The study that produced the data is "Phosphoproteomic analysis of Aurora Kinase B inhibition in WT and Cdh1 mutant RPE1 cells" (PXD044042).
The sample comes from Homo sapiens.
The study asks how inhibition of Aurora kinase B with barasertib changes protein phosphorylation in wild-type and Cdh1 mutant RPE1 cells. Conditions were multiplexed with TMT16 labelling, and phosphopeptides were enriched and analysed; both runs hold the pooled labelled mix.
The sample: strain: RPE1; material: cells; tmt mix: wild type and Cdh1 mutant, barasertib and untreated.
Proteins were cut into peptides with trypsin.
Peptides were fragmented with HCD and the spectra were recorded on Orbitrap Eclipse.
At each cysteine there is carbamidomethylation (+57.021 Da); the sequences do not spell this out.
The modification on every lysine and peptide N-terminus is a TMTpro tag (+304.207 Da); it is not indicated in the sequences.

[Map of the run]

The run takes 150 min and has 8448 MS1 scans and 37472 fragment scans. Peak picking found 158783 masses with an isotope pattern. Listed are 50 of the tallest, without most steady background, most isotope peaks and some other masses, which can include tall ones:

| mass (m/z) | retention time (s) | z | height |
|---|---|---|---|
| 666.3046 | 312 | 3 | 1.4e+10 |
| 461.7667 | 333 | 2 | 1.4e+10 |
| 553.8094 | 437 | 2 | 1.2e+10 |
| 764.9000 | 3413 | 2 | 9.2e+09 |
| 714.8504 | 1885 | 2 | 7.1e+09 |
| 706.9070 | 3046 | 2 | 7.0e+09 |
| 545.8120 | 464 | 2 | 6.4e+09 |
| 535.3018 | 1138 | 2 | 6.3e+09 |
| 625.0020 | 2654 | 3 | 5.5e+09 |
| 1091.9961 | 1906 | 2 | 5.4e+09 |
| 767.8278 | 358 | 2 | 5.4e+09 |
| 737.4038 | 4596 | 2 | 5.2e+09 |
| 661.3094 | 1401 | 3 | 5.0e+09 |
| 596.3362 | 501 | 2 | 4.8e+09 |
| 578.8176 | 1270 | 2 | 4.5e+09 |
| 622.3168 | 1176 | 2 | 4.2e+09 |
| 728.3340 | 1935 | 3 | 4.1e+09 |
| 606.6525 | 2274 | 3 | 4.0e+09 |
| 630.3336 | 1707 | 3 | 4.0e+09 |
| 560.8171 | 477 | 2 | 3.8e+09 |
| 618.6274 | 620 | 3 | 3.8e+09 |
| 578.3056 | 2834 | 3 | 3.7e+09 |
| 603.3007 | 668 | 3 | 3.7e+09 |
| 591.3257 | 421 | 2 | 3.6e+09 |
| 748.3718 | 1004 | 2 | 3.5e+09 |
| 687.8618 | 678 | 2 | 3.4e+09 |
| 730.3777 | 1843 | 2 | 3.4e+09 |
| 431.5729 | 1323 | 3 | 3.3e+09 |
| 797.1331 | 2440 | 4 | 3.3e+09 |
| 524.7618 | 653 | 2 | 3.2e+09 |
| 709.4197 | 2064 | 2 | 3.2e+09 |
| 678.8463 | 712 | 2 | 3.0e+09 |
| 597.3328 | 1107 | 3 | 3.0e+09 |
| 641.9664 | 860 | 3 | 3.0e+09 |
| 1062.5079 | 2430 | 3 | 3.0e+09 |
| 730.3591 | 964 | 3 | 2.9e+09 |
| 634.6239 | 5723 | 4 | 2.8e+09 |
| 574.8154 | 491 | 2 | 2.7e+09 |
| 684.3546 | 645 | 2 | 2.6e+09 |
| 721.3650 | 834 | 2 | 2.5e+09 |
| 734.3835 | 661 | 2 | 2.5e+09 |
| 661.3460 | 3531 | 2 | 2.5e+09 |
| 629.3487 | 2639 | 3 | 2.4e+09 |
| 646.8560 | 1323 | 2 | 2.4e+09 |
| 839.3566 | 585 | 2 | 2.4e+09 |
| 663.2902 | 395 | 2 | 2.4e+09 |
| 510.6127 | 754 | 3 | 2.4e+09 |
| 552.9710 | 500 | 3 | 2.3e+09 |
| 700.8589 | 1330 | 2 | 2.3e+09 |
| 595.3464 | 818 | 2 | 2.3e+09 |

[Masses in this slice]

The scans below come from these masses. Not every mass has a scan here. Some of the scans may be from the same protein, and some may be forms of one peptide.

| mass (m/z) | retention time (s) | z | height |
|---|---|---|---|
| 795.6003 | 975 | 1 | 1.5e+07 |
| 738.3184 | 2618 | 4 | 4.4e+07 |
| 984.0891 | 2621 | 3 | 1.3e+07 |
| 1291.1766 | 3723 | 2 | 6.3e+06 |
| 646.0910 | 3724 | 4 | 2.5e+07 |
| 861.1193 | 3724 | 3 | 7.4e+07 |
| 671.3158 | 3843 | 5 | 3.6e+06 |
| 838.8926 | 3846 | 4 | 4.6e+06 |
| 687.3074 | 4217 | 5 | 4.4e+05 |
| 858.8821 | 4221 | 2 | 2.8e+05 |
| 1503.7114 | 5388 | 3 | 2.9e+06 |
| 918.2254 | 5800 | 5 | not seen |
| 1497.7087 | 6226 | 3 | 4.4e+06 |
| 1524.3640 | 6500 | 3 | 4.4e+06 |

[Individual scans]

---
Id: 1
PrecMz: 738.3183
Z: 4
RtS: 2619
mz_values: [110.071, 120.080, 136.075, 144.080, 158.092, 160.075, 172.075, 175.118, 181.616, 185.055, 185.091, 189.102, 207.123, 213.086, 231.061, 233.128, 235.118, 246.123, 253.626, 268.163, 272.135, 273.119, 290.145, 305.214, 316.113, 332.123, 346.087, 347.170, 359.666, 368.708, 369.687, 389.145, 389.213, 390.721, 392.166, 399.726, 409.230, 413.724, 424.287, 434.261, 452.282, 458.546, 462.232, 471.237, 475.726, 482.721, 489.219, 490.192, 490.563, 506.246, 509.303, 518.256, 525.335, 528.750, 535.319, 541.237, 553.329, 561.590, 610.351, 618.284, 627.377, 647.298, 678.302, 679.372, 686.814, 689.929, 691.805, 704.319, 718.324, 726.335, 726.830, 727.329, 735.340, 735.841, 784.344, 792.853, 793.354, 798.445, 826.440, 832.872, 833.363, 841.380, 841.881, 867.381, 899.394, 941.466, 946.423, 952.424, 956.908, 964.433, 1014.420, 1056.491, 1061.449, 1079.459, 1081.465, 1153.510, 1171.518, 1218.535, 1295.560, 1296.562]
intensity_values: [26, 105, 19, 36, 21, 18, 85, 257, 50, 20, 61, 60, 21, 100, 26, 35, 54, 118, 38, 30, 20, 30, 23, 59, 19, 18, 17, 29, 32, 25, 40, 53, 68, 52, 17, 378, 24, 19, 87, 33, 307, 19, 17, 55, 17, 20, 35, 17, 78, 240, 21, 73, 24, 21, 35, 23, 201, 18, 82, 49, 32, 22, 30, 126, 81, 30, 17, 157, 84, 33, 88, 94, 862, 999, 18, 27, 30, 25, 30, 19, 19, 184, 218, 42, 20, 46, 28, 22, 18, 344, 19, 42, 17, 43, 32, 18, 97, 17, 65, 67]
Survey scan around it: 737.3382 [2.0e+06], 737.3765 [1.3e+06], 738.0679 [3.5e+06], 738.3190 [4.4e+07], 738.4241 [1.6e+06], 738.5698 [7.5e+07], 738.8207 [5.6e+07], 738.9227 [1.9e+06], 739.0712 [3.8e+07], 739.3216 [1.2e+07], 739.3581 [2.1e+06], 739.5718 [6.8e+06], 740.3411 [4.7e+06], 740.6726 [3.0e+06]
Fragment matches: imm. H (110.071) | imm. F (120.080) | imm. Y (136.075) | y1-NH3+ (158.092) | y1+ (175.118) | DP-CO internal (185.091) | PH-CO internal (207.123) | DP internal (213.086) | DD internal (231.061) | PH internal (235.118) | y2-H2O+ (272.135) | y2-NH3+ (273.119) | y2+ (290.145) | whole tag (305.214) | GEE internal (316.113) | DDD internal (346.087) | y3+ (389.213) | a1+ (424.287) | b1+ (452.282) | y8++ (482.721) | y12+++ (490.563) | DPHR internal (506.246) | y4+ (518.256) | a2+ (525.335) | b2-H2O+ (535.319) | b2+ (553.329) | b3+ (610.351) | y10++ (618.284) | y5+ (647.298) | y11-NH3++ (678.302) | b4-H3PO4+ (679.372) | y11++ (686.814) | y6+ (704.319) | PDPHRD internal (718.324) | y12-H2O++ (726.335) | y12-NH3++ (726.830) | y12-NH3++ iso1 (727.329) | y12++ (735.340) | y12++ iso1 (735.841) | y13-NH3++ (784.344) | y13++ (792.853) | y13++ iso1 (793.354) | b5-H3PO4+ (826.440) | y14-NH3++ (832.872) | y14++ (841.380) | y14++ iso1 (841.881) | y7+ (867.381) | b6-H3PO4+ (941.466) | y8-H2O+ (946.423) | y8+ (964.433) | b7-H3PO4+ (1056.491) | y9-H2O+ (1061.449) | y9+ (1079.459) | b8-H3PO4+ (1171.518) | y10-NH3+ (1218.535)
Sequences that fit:
* FTGS[Phospho]FDDDPDPHRDPYGEEVDR | 99%

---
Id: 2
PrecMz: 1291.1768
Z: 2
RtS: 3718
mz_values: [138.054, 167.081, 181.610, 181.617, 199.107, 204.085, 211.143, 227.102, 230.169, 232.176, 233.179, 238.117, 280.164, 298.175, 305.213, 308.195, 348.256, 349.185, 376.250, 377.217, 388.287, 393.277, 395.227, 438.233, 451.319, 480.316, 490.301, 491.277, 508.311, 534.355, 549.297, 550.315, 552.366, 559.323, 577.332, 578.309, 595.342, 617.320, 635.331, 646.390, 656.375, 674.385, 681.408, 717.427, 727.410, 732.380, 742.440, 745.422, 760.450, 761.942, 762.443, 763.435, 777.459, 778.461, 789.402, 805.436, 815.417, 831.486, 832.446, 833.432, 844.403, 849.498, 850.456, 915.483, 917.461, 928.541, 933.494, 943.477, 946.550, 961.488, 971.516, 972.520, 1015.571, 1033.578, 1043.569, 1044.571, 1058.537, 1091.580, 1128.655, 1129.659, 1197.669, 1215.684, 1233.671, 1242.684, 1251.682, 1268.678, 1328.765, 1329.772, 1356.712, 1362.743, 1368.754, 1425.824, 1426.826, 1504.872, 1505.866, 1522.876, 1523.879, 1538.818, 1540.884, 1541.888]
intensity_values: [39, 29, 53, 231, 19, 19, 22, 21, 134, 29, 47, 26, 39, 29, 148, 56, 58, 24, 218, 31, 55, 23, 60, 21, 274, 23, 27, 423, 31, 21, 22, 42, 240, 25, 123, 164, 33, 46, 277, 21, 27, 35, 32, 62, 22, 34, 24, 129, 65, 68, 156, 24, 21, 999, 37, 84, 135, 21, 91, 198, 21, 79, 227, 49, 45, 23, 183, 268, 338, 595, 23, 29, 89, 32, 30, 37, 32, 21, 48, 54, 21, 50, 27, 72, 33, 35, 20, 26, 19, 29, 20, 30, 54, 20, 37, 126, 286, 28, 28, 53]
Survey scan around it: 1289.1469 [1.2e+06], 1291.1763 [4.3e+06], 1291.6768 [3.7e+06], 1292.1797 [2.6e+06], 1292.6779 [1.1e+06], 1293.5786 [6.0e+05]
Fragment matches: PT internal (199.107) | PL internal (211.143) | PE internal (227.102) | PLS-H2O internal (280.164) | PLS internal (298.175) | whole tag (305.213) | PPL internal (308.195) | a1+ (348.256) | b1+ (376.250) | PPLS internal (395.227) | y1+ (451.319) | b2+ (491.277) | PPLSL internal (508.311) | y2-H2O+ (534.355) | a3+ (550.315) | y2+ (552.366) | b3+ (578.309) | b4-H2O+ (617.320) | b4+ (635.331) | y3+ (681.408) | b5+ (732.380) | y4-H2O+ (760.450) | y12-H3PO4++ (761.942) | y4+ (778.461) | a6+ (805.436) | b6-H2O+ (815.417) | y5-H2O+ (831.486) | b6+ (833.432) | y5+ (849.498) | y6-H2O+ (928.541) | a7+ (933.494) | b7-H2O+ (943.477) | y6+ (946.550) | b7+ (961.488) | y7-H3PO4+ (1015.571) | b8+ (1058.537) | y8-H3PO4+ (1128.655) | y8-H3PO4+ iso1 (1129.659) | y9-H3PO4+ (1215.684) | b10+ (1268.678) | y10-H3PO4+ (1328.765) | y10-H3PO4+ iso1 (1329.772) | y11-H3PO4+ (1425.824) | y12-H3PO4+ (1522.876)
Sequences that fit:
* ADSGPTQPPLSLS[Phospho]PAPETK | 95%
* ADSGPTQPPLS[Phospho]LSPAPETK | 5%

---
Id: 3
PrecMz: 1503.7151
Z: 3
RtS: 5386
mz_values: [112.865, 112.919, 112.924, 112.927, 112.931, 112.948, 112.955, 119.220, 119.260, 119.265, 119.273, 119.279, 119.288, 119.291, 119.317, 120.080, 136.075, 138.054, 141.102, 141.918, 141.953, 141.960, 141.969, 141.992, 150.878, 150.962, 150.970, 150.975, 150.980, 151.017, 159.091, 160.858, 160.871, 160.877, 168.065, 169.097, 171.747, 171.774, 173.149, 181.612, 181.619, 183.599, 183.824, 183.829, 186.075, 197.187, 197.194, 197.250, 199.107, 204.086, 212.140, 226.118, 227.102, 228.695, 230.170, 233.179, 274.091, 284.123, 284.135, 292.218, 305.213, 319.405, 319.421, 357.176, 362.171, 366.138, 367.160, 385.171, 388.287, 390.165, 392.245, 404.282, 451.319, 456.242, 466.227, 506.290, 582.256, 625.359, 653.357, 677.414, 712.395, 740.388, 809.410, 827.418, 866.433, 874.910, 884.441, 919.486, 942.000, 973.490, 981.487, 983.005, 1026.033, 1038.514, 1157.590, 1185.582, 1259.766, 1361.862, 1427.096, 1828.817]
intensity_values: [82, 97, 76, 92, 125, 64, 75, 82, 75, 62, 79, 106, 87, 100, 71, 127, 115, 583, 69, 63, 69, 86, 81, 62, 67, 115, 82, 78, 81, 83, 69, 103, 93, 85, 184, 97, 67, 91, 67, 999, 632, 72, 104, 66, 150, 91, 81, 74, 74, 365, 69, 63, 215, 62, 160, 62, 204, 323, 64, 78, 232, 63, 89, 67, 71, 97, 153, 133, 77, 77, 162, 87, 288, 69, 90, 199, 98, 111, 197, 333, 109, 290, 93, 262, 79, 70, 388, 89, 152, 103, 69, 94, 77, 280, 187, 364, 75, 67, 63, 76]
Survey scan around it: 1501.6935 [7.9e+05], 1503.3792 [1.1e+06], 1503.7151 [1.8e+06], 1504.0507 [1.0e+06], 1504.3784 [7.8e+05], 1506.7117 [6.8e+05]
Fragment matches: imm. F (120.080) | imm. Y (136.075) | imm. W (159.091) | PAD internal (284.123) | whole tag (305.213) | EQV internal (357.176) | PADT internal (385.171) | PEY internal (390.165) | b1+ (392.245) | y1+ (451.319) | b2+ (506.290) | a3+ (625.359) | b3+ (653.357) | y3+ (677.414) | a4+ (712.395) | b4+ (740.388) | b5-H2O+ (809.410) | b5+ (827.418) | b6-H2O+ (866.433) | b6+ (884.441) | y15-H3PO4++ (973.490) | b7+ (981.487) | b8+ (1038.514) | a9+ (1157.590) | b9+ (1185.582)
Sequences that fit:
* SNFSSGPGFPEYGYPADTVWPAM[Oxidation]EQVSSRPTS[Phospho]PEK at M+2 | 65%
* SNFSSGPGFPEYGYPADTVWPAM[Oxidation]EQVSSRPT[Phospho]SPEK at M+2 | 10%
* SNFSSGPGFPEYGYPADTVWPAM[Oxidation]EQVSS[Phospho]RPTSPEK at M+2 | 5%
* SNFSSGPGFPEYGYPADTVWPAM[Oxidation]EQVS[Phospho]SRPTSPEK at M+2 | 5%
* none of these | 15%

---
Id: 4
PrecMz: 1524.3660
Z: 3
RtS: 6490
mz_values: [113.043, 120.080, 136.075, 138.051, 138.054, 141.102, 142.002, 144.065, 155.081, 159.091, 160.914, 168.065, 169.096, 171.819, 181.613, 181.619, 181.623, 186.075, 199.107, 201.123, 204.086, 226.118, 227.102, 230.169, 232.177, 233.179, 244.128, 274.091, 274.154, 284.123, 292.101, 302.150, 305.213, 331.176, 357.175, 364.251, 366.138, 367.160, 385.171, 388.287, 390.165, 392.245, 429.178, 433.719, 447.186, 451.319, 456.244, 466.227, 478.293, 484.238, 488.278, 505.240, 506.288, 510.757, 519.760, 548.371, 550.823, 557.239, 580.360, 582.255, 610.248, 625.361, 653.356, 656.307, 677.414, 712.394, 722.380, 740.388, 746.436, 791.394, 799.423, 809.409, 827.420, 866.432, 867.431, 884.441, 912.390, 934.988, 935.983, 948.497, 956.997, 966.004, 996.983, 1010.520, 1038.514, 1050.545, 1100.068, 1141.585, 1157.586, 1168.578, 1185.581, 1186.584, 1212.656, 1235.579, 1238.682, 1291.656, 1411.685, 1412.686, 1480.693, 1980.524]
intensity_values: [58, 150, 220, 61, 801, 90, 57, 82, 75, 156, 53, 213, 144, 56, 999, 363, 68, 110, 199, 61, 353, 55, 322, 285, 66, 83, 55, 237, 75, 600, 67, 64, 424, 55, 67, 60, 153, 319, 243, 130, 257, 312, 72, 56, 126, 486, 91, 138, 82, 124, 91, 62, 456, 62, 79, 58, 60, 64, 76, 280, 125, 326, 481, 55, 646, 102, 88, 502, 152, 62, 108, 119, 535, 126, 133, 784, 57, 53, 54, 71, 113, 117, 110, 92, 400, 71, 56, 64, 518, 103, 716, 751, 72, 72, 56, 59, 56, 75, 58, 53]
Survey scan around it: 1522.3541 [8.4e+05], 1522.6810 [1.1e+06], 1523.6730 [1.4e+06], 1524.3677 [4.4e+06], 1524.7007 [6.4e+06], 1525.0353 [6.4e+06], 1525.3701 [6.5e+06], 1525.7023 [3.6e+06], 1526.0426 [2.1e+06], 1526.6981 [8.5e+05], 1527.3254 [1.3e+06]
Fragment matches: imm. F (120.080) | imm. Y (136.075) | imm. W (159.091) | PAD internal (284.123) | PGF internal (302.150) | whole tag (305.213) | EQV internal (357.175) | a1+ (364.251) | PADT internal (385.171) | PEY internal (390.165) | b1+ (392.245) | PAME internal (429.178) | PEYG internal (447.186) | y1+ (451.319) | a2+ (478.293) | PADTV internal (484.238) | b2-H2O+ (488.278) | b2+ (506.288) | y7-H3PO4++ (550.823) | PAMEQ internal (557.239) | y2+ (580.360) | PEYGY internal (610.248) | a3+ (625.361) | b3+ (653.356) | PAMEQV internal (656.307) | y3+ (677.414) | a4+ (712.394) | b4-H2O+ (722.380) | b4+ (740.388) | y4-H3PO4+ (746.436) | y11-H3PO4++ (791.394) | a5+ (799.423) | b5-H2O+ (809.409) | b5+ (827.420) | b6-H2O+ (866.432) | b6-H2O+ iso1 (867.431) | b6+ (884.441) | a8+ (1010.520) | b8+ (1038.514) | a9+ (1157.586) | b9+ (1185.581) | b9+ iso1 (1186.584) | b11+ (1411.685) | b11+ iso1 (1412.686)
Sequences that fit:
* SNFSSGPGFPEYGYPADTVWPAMEQVSS[Phospho]RPTS[Phospho]PEK | 30%
* SNFSSGPGFPEYGYPADTVWPAMEQVS[Phospho]SRPTS[Phospho]PEK | 20%
* SNFSSGPGFPEYGYPADTVWPAMEQVSSRPT[Phospho]S[Phospho]PEK | 20%
* SNFSSGPGFPEY[Phospho]GYPADTVWPAMEQVSSRPTS[Phospho]PEK | 5%
* none of these | 25%

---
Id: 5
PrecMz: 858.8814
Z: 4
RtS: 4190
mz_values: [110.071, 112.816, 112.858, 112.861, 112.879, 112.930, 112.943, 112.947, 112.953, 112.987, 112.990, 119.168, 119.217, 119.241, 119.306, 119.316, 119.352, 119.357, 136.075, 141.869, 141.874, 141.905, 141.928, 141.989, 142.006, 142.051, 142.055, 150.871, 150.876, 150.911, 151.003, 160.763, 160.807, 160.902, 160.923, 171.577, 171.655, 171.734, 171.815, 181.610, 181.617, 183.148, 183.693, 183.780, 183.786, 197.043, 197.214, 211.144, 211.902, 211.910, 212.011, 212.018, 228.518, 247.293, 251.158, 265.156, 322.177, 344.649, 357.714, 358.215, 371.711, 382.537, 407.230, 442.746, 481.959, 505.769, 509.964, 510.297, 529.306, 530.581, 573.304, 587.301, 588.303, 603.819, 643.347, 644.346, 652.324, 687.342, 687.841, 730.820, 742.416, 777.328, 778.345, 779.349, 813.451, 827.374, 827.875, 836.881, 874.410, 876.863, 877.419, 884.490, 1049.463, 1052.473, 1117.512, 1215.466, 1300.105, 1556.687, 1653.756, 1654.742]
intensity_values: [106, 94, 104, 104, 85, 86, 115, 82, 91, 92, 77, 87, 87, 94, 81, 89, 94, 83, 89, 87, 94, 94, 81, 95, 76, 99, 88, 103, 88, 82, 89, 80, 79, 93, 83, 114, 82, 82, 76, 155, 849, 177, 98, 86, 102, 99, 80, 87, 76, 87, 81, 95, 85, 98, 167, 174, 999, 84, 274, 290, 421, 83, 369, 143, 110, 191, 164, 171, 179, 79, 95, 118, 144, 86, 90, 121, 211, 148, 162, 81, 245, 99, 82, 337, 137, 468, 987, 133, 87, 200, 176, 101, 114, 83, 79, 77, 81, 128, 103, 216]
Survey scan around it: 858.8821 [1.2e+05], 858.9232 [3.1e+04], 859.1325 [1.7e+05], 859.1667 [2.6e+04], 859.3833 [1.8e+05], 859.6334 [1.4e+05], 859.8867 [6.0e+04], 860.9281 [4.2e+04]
Fragment matches: imm. H (110.071) | imm. Y (136.075) | b2++ (265.156) | b3++ (322.177) | b4++ (371.711) | b5++ (407.230) | b6++ (442.746) | b8-H3PO4++ (505.769) | b2+ (529.306) | b9-H3PO4++ (587.301) | b3+ (643.347) | b11-H3PO4++ (687.342) | b11-H3PO4++ iso1 (687.841) | b4+ (742.416) | b5+ (813.451) | y15-H3PO4++ (827.374) | y7+ (877.419) | b6+ (884.490) | y9+ (1049.463) | y14-H3PO4+ (1556.687)
Sequences that fit:
* SHNVAAGS[Phospho]YEAPLPPGS[Phospho]FHGDFAYGTYR | 90%

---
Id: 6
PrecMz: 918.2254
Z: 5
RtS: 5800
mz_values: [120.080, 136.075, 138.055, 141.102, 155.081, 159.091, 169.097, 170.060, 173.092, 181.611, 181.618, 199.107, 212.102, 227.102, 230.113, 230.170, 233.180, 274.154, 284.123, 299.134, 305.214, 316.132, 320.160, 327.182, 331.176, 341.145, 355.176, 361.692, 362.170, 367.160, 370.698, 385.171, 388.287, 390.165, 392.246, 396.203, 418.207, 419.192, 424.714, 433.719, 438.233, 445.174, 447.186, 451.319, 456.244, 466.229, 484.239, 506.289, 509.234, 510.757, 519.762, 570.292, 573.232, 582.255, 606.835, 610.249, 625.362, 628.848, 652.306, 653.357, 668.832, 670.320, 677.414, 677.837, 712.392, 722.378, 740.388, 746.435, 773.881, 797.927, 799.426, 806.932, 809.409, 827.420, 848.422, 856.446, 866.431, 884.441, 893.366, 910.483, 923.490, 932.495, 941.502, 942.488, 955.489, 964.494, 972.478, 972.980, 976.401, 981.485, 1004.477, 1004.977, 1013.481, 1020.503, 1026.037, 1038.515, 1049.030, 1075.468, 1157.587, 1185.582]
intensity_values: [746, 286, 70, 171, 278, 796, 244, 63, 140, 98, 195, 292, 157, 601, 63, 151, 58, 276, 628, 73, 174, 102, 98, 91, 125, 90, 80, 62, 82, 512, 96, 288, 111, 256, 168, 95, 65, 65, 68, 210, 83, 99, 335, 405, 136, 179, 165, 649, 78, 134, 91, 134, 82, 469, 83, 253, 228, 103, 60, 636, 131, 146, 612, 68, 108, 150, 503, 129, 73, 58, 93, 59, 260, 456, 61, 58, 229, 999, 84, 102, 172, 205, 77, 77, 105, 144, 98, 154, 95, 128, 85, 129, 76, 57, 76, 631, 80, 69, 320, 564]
Fragment matches: imm. F (120.080) | imm. Y (136.075) | PA-CO internal (141.102) | GP internal (155.081) | imm. W (159.091) | PA internal (169.097) | PE-CO internal (199.107) | GPG internal (212.102) | PE internal (227.102) | PAD internal (284.123) | SGPG internal (299.134) | whole tag (305.214) | PAM[Oxidation] internal (316.132) | WPA internal (355.176) | PADT internal (385.171) | PEY internal (390.165) | b1+ (392.246) | PAM[Oxidation]E internal (445.174) | PEYG internal (447.186) | y1+ (451.319) | PADTV internal (484.239) | b2+ (506.289) | PAM[Oxidation]EQ internal (573.232) | PEYGY internal (610.249) | a3+ (625.362) | b3+ (653.357) | PADTVW internal (670.320) | y3+ (677.414) | y9-H3PO4++ (677.837) | a4+ (712.392) | b4-H2O+ (722.378) | b4+ (740.388) | y4-H3PO4+ (746.435) | a5+ (799.426) | b5-H2O+ (809.409) | b5+ (827.420) | a6+ (856.446) | b6-H2O+ (866.431) | b6+ (884.441) | b7+ (981.485) | y15-H3PO4++ (1013.481) | b8-H2O+ (1020.503) | b8+ (1038.515) | a9+ (1157.587) | b9+ (1185.582)
Sequences that fit:
* SNFSSGPGFPEYGYPADTVWPAM[Oxidation]EQVSSRPT[Phospho]S[Phospho]PEK | 30%
* SNFSSGPGFPEYGYPADTVWPAM[Oxidation]EQVS[Phospho]SRPTS[Phospho]PEK | 30%
* SNFSSGPGFPEYGYPADTVWPAM[Oxidation]EQVSS[Phospho]RPTS[Phospho]PEK | 20%
* none of these | 20%

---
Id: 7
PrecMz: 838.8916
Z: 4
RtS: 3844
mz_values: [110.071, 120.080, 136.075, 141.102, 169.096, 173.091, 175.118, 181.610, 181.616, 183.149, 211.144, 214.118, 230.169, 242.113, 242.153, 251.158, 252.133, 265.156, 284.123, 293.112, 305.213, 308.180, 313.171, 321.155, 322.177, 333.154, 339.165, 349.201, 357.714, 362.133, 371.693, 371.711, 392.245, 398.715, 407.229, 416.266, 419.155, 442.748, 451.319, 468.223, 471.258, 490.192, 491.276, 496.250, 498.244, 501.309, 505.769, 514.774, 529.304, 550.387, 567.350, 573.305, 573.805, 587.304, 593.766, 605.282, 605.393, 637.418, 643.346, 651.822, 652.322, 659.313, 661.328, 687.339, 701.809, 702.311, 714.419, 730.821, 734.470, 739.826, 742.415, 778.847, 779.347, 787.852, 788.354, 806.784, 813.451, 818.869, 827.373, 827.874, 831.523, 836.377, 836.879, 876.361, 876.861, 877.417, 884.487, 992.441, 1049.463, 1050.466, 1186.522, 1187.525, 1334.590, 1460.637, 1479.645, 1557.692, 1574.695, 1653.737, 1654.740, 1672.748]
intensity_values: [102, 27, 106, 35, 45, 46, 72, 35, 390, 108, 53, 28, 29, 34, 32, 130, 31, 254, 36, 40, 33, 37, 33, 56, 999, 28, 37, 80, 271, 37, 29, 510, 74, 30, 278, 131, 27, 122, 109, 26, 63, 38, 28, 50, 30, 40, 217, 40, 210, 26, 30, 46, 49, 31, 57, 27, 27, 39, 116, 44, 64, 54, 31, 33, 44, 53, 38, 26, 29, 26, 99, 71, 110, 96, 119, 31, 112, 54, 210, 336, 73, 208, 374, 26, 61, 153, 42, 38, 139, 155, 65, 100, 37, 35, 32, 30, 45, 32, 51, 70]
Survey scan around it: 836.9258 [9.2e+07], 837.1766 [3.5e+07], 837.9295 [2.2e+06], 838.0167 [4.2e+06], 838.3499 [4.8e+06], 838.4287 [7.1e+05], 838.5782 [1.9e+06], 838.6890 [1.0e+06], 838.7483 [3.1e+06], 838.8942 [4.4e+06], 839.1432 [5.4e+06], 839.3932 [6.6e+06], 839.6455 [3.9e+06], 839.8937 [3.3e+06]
Against scan 5, the neutral mass is about 79.96 Da lighter. Shared peaks include scan 5's b4+, b4++, b5+, b5++, b6+, b6++, y7+ and y9+.
Fragment matches: imm. H (110.071) | imm. F (120.080) | imm. Y (136.075) | AP-CO internal (141.102) | AP internal (169.096) | y1+ (175.118) | PL-CO internal (183.149) | PL internal (211.144) | NV internal (214.118) | PGS internal (242.113) | PPG internal (252.133) | b2++ (265.156) | YE internal (293.112) | whole tag (305.213) | b3-H2O++ (313.171) | y2-NH3+ (321.155) | b3++ (322.177) | PPGS internal (339.165) | b4++ (371.711) | b1+ (392.245) | b5-NH3++ (398.715) | b5++ (407.229) | b6++ (442.748) | b7++ (471.258) | y4+ (496.250) | a2+ (501.309) | b8-H3PO4++ (505.769) | b2+ (529.304) | b9-H3PO4++ (587.304) | y10++ (593.766) | b3+ (643.346) | b10-H3PO4++ (651.822) | b10-H3PO4++ iso1 (652.322) | y5+ (659.313) | b11-H3PO4++ (687.339) | y12-H2O++ (701.809) | y12-H2O++ iso1 (702.311) | a4+ (714.419) | b4+ (742.415) | y14-H2O++ (778.847) | y14-H2O++ iso1 (779.347) | y14++ (787.852) | y14++ iso1 (788.354) | b5+ (813.451) | y15-H2O++ (827.373) | y15-H2O++ iso1 (827.874) | y15++ (836.377) | y15++ iso1 (836.879) | y7+ (877.417) | b6+ (884.487) | y8+ (992.441) | y9+ (1049.463) | y9+ iso1 (1050.466) | y10+ (1186.522) | y14+ (1574.695) | y15-H2O+ (1653.737) | y15-H2O+ iso1 (1654.740)
Sequences that fit:
* SHNVAAGS[Phospho]YEAPLPPGSFHGDFAYGTYR | 98%

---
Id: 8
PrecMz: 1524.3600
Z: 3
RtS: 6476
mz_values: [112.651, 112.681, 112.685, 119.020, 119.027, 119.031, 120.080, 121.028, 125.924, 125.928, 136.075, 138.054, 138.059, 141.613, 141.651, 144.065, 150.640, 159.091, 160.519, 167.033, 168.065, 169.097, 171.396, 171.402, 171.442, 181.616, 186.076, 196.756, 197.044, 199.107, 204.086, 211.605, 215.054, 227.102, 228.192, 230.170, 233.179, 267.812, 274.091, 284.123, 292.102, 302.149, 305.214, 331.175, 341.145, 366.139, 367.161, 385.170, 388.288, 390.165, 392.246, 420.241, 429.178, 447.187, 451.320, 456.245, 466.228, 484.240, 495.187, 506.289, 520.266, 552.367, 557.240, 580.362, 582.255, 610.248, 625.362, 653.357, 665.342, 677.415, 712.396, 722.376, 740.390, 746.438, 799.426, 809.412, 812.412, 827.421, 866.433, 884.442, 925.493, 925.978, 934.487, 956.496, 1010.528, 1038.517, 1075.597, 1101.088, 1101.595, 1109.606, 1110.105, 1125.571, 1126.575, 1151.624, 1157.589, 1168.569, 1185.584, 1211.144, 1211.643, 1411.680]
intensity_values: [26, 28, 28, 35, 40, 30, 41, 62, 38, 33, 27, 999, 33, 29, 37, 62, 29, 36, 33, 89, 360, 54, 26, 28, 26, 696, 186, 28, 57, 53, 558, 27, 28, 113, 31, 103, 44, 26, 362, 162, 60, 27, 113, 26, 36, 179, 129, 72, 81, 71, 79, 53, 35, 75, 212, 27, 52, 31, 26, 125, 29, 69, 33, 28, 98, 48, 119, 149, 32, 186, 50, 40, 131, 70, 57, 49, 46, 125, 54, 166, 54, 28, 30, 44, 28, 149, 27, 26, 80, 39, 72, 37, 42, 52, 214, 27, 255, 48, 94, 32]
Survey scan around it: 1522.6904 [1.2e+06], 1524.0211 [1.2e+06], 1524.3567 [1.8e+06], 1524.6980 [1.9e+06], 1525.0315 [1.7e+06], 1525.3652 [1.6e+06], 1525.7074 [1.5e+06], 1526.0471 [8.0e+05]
Fragment matches: imm. F (120.080) | imm. Y (136.075) | imm. W (159.091) | PAD internal (284.123) | PGF internal (302.149) | whole tag (305.214) | PADT internal (385.170) | PEY internal (390.165) | b1+ (392.246) | PAME internal (429.178) | PEYG internal (447.187) | y1+ (451.320) | PADTV internal (484.240) | b2+ (506.289) | PAMEQ internal (557.240) | y2+ (580.362) | PEYGY internal (610.248) | a3+ (625.362) | b3+ (653.357) | y3+ (677.415) | a4+ (712.396) | b4-H2O+ (722.376) | b4+ (740.390) | y4-H3PO4+ (746.438) | a5+ (799.426) | b5-H2O+ (809.412) | b5+ (827.421) | b6-H2O+ (866.433) | b6+ (884.442) | a8+ (1010.528) | b8+ (1038.517) | a9+ (1157.589) | b9-NH3+ (1168.569) | b9+ (1185.584) | b11+ (1411.680)
Sequences that fit:
* SNFSSGPGFPEYGYPADTVWPAMEQVSSRPT[Phospho]S[Phospho]PEK | 25%
* SNFSSGPGFPEYGYPADTVWPAMEQVS[Phospho]SRPTS[Phospho]PEK | 20%
* SNFSSGPGFPEYGYPADTVWPAMEQVSS[Phospho]RPTS[Phospho]PEK | 15%
* SNFSSGPGFPEYGY[Phospho]PADTVWPAMEQVSSRPTS[Phospho]PEK | 10%
* none of these | 30%

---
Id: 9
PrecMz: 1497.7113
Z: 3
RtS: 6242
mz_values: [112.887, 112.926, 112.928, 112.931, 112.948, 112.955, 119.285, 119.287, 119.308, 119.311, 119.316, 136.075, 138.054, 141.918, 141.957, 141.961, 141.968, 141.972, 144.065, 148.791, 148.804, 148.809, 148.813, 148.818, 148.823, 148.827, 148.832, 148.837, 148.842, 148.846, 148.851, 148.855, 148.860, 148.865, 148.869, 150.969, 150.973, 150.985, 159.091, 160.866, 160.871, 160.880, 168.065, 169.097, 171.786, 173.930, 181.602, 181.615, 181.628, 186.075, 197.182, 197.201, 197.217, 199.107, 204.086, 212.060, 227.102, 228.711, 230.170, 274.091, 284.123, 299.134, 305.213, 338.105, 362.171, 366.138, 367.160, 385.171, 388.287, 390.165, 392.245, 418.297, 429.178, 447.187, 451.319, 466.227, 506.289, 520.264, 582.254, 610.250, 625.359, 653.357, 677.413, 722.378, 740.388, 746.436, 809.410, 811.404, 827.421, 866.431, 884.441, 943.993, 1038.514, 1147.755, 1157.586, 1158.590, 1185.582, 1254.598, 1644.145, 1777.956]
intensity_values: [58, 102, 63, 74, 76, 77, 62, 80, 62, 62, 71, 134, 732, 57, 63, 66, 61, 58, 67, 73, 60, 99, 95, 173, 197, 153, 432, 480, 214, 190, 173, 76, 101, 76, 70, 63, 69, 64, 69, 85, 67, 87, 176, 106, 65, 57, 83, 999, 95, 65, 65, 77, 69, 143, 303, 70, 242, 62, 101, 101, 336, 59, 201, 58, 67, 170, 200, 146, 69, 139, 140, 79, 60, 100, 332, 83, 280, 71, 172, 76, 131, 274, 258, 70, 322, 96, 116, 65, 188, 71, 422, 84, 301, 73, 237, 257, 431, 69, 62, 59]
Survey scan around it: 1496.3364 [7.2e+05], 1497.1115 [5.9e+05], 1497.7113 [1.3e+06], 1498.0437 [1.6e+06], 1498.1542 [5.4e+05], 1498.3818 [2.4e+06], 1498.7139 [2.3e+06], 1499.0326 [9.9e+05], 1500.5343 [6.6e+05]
Fragment matches: imm. Y (136.075) | imm. W (159.091) | PAD internal (284.123) | SGPG internal (299.134) | whole tag (305.213) | PADT internal (385.171) | PEY internal (390.165) | b1+ (392.245) | PAME internal (429.178) | PEYG internal (447.187) | y1+ (451.319) | b2+ (506.289) | PEYGY internal (610.250) | a3+ (625.359) | b3+ (653.357) | y3+ (677.413) | b4-H2O+ (722.378) | b4+ (740.388) | y4-H3PO4+ (746.436) | b5-H2O+ (809.410) | b5+ (827.421) | b6-H2O+ (866.431) | b6+ (884.441) | b8+ (1038.514) | a9+ (1157.586) | y18-H3PO4++ (1158.590) | b9+ (1185.582)
Sequences that fit:
* SNFSSGPGFPEYGYPADTVWPAMEQVSSRPTS[Phospho]PEK | 80%
* none of these | 20%

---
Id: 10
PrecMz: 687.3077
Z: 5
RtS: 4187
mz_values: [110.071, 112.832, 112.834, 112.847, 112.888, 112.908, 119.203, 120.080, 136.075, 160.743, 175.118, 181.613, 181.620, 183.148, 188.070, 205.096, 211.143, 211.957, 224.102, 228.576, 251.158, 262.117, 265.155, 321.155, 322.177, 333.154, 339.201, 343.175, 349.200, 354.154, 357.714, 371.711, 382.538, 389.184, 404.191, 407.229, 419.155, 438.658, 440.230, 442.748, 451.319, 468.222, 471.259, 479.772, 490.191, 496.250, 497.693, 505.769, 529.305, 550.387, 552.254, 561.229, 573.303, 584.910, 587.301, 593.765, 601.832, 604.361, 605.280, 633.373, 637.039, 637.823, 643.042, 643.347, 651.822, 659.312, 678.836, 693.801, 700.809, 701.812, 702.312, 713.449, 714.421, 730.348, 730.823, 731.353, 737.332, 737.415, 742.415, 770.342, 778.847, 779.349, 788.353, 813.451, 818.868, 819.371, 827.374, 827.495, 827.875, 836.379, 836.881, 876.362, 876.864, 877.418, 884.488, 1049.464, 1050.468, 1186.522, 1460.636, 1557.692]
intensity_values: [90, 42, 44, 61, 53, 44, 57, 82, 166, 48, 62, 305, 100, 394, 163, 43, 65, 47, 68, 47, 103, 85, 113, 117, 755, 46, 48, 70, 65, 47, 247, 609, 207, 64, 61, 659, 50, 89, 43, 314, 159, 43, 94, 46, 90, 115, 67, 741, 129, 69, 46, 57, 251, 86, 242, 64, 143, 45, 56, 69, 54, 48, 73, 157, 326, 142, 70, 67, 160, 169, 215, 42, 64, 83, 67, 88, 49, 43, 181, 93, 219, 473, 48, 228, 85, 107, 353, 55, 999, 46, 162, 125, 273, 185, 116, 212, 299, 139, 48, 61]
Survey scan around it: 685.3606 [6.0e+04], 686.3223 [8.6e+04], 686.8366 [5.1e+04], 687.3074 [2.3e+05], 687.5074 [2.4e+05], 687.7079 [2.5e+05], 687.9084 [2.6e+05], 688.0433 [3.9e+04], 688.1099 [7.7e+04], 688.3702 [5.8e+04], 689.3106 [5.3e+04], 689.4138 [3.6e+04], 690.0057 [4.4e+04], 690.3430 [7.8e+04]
The same neutral mass as scan 5, in a different charge state and at about the same time. Shared peaks include scan 5's b4+, b4++, b5+, b5++, b6+, b6++, y7+ and y9+.
Fragment matches: imm. H (110.071) | imm. F (120.080) | imm. Y (136.075) | y1+ (175.118) | PL-CO internal (183.148) | PL internal (211.143) | b2++ (265.155) | y2-NH3+ (321.155) | b3++ (322.177) | b4++ (371.711) | b5++ (407.229) | b6++ (442.748) | b7++ (471.259) | y4+ (496.250) | b8-H3PO4++ (505.769) | b2+ (529.305) | b9-H3PO4++ (587.301) | y10++ (593.765) | b3+ (643.347) | b10-H3PO4++ (651.822) | y5+ (659.312) | b10++ (700.809) | y12-H3PO4++ (701.812) | y12-H3PO4++ iso1 (702.312) | a4+ (714.421) | y6+ (730.348) | b4+ (742.415) | y14-H3PO4++ (778.847) | b5+ (813.451) | y15-H3PO4++ (827.374) | y15++ (876.362) | y7+ (877.418) | b6+ (884.488) | y9+ (1049.464) | b17++ (1050.468) | y10+ (1186.522)
Sequences that fit:
* SHNVAAGS[Phospho]YEAPLPPGS[Phospho]FHGDFAYGTYR | 99%

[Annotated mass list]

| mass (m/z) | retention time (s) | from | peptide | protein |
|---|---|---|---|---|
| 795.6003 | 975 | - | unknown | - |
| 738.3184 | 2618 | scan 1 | FTGS[Phospho]FDDDPDPHRDPYGEEVDR | SEC16A |
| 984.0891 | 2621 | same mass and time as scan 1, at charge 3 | FTGS[Phospho]FDDDPDPHRDPYGEEVDR | SEC16A |
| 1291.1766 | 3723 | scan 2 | ADSGPTQPPLSLS[Phospho]PAPETK (site uncertain) | SEC16A |
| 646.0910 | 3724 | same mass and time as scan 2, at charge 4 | ADSGPTQPPLSLS[Phospho]PAPETK (site uncertain) | SEC16A |
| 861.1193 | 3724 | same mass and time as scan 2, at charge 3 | ADSGPTQPPLSLS[Phospho]PAPETK (site uncertain) | SEC16A |
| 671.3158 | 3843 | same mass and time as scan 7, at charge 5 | SHNVAAGS[Phospho]YEAPLPPGSFHGDFAYGTYR | SEC16A |
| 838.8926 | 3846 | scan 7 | SHNVAAGS[Phospho]YEAPLPPGSFHGDFAYGTYR | SEC16A |
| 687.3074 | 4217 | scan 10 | SHNVAAGS[Phospho]YEAPLPPGS[Phospho]FHGDFAYGTYR | SEC16A |
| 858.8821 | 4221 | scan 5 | SHNVAAGS[Phospho]YEAPLPPGS[Phospho]FHGDFAYGTYR | SEC16A |
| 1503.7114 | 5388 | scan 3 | SNFSSGPGFPEYGYPADTVWPAM[Oxidation]EQVSSRPTS[Phospho]PEK at M+2 (site uncertain) | SEC16A |
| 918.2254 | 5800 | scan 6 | SNFSSGPGFPEYGYPADTVWPAM[Oxidation]EQVSSRPT[Phospho]S[Phospho]PEK (site uncertain) | SEC16A |
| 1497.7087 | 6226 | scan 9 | SNFSSGPGFPEYGYPADTVWPAMEQVSSRPTS[Phospho]PEK (uncertain) | SEC16A, if the peptide is right |
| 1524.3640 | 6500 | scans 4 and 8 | SNFSSGPGFPEYGYPADTVWPAMEQVSS[Phospho]RPTS[Phospho]PEK (only a guess) | SEC16A, if the peptide is right |

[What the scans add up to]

- Scans 1, 2, 3, 5, 6, 7 and 10: 4 peptides of Protein transport protein Sec16A (SEC16A, O15027). These scans cover residues 1324-1345, 1382-1444 and 2071-2089 of its 2357 residues. Scans 4, 8 and 9 may belong here too.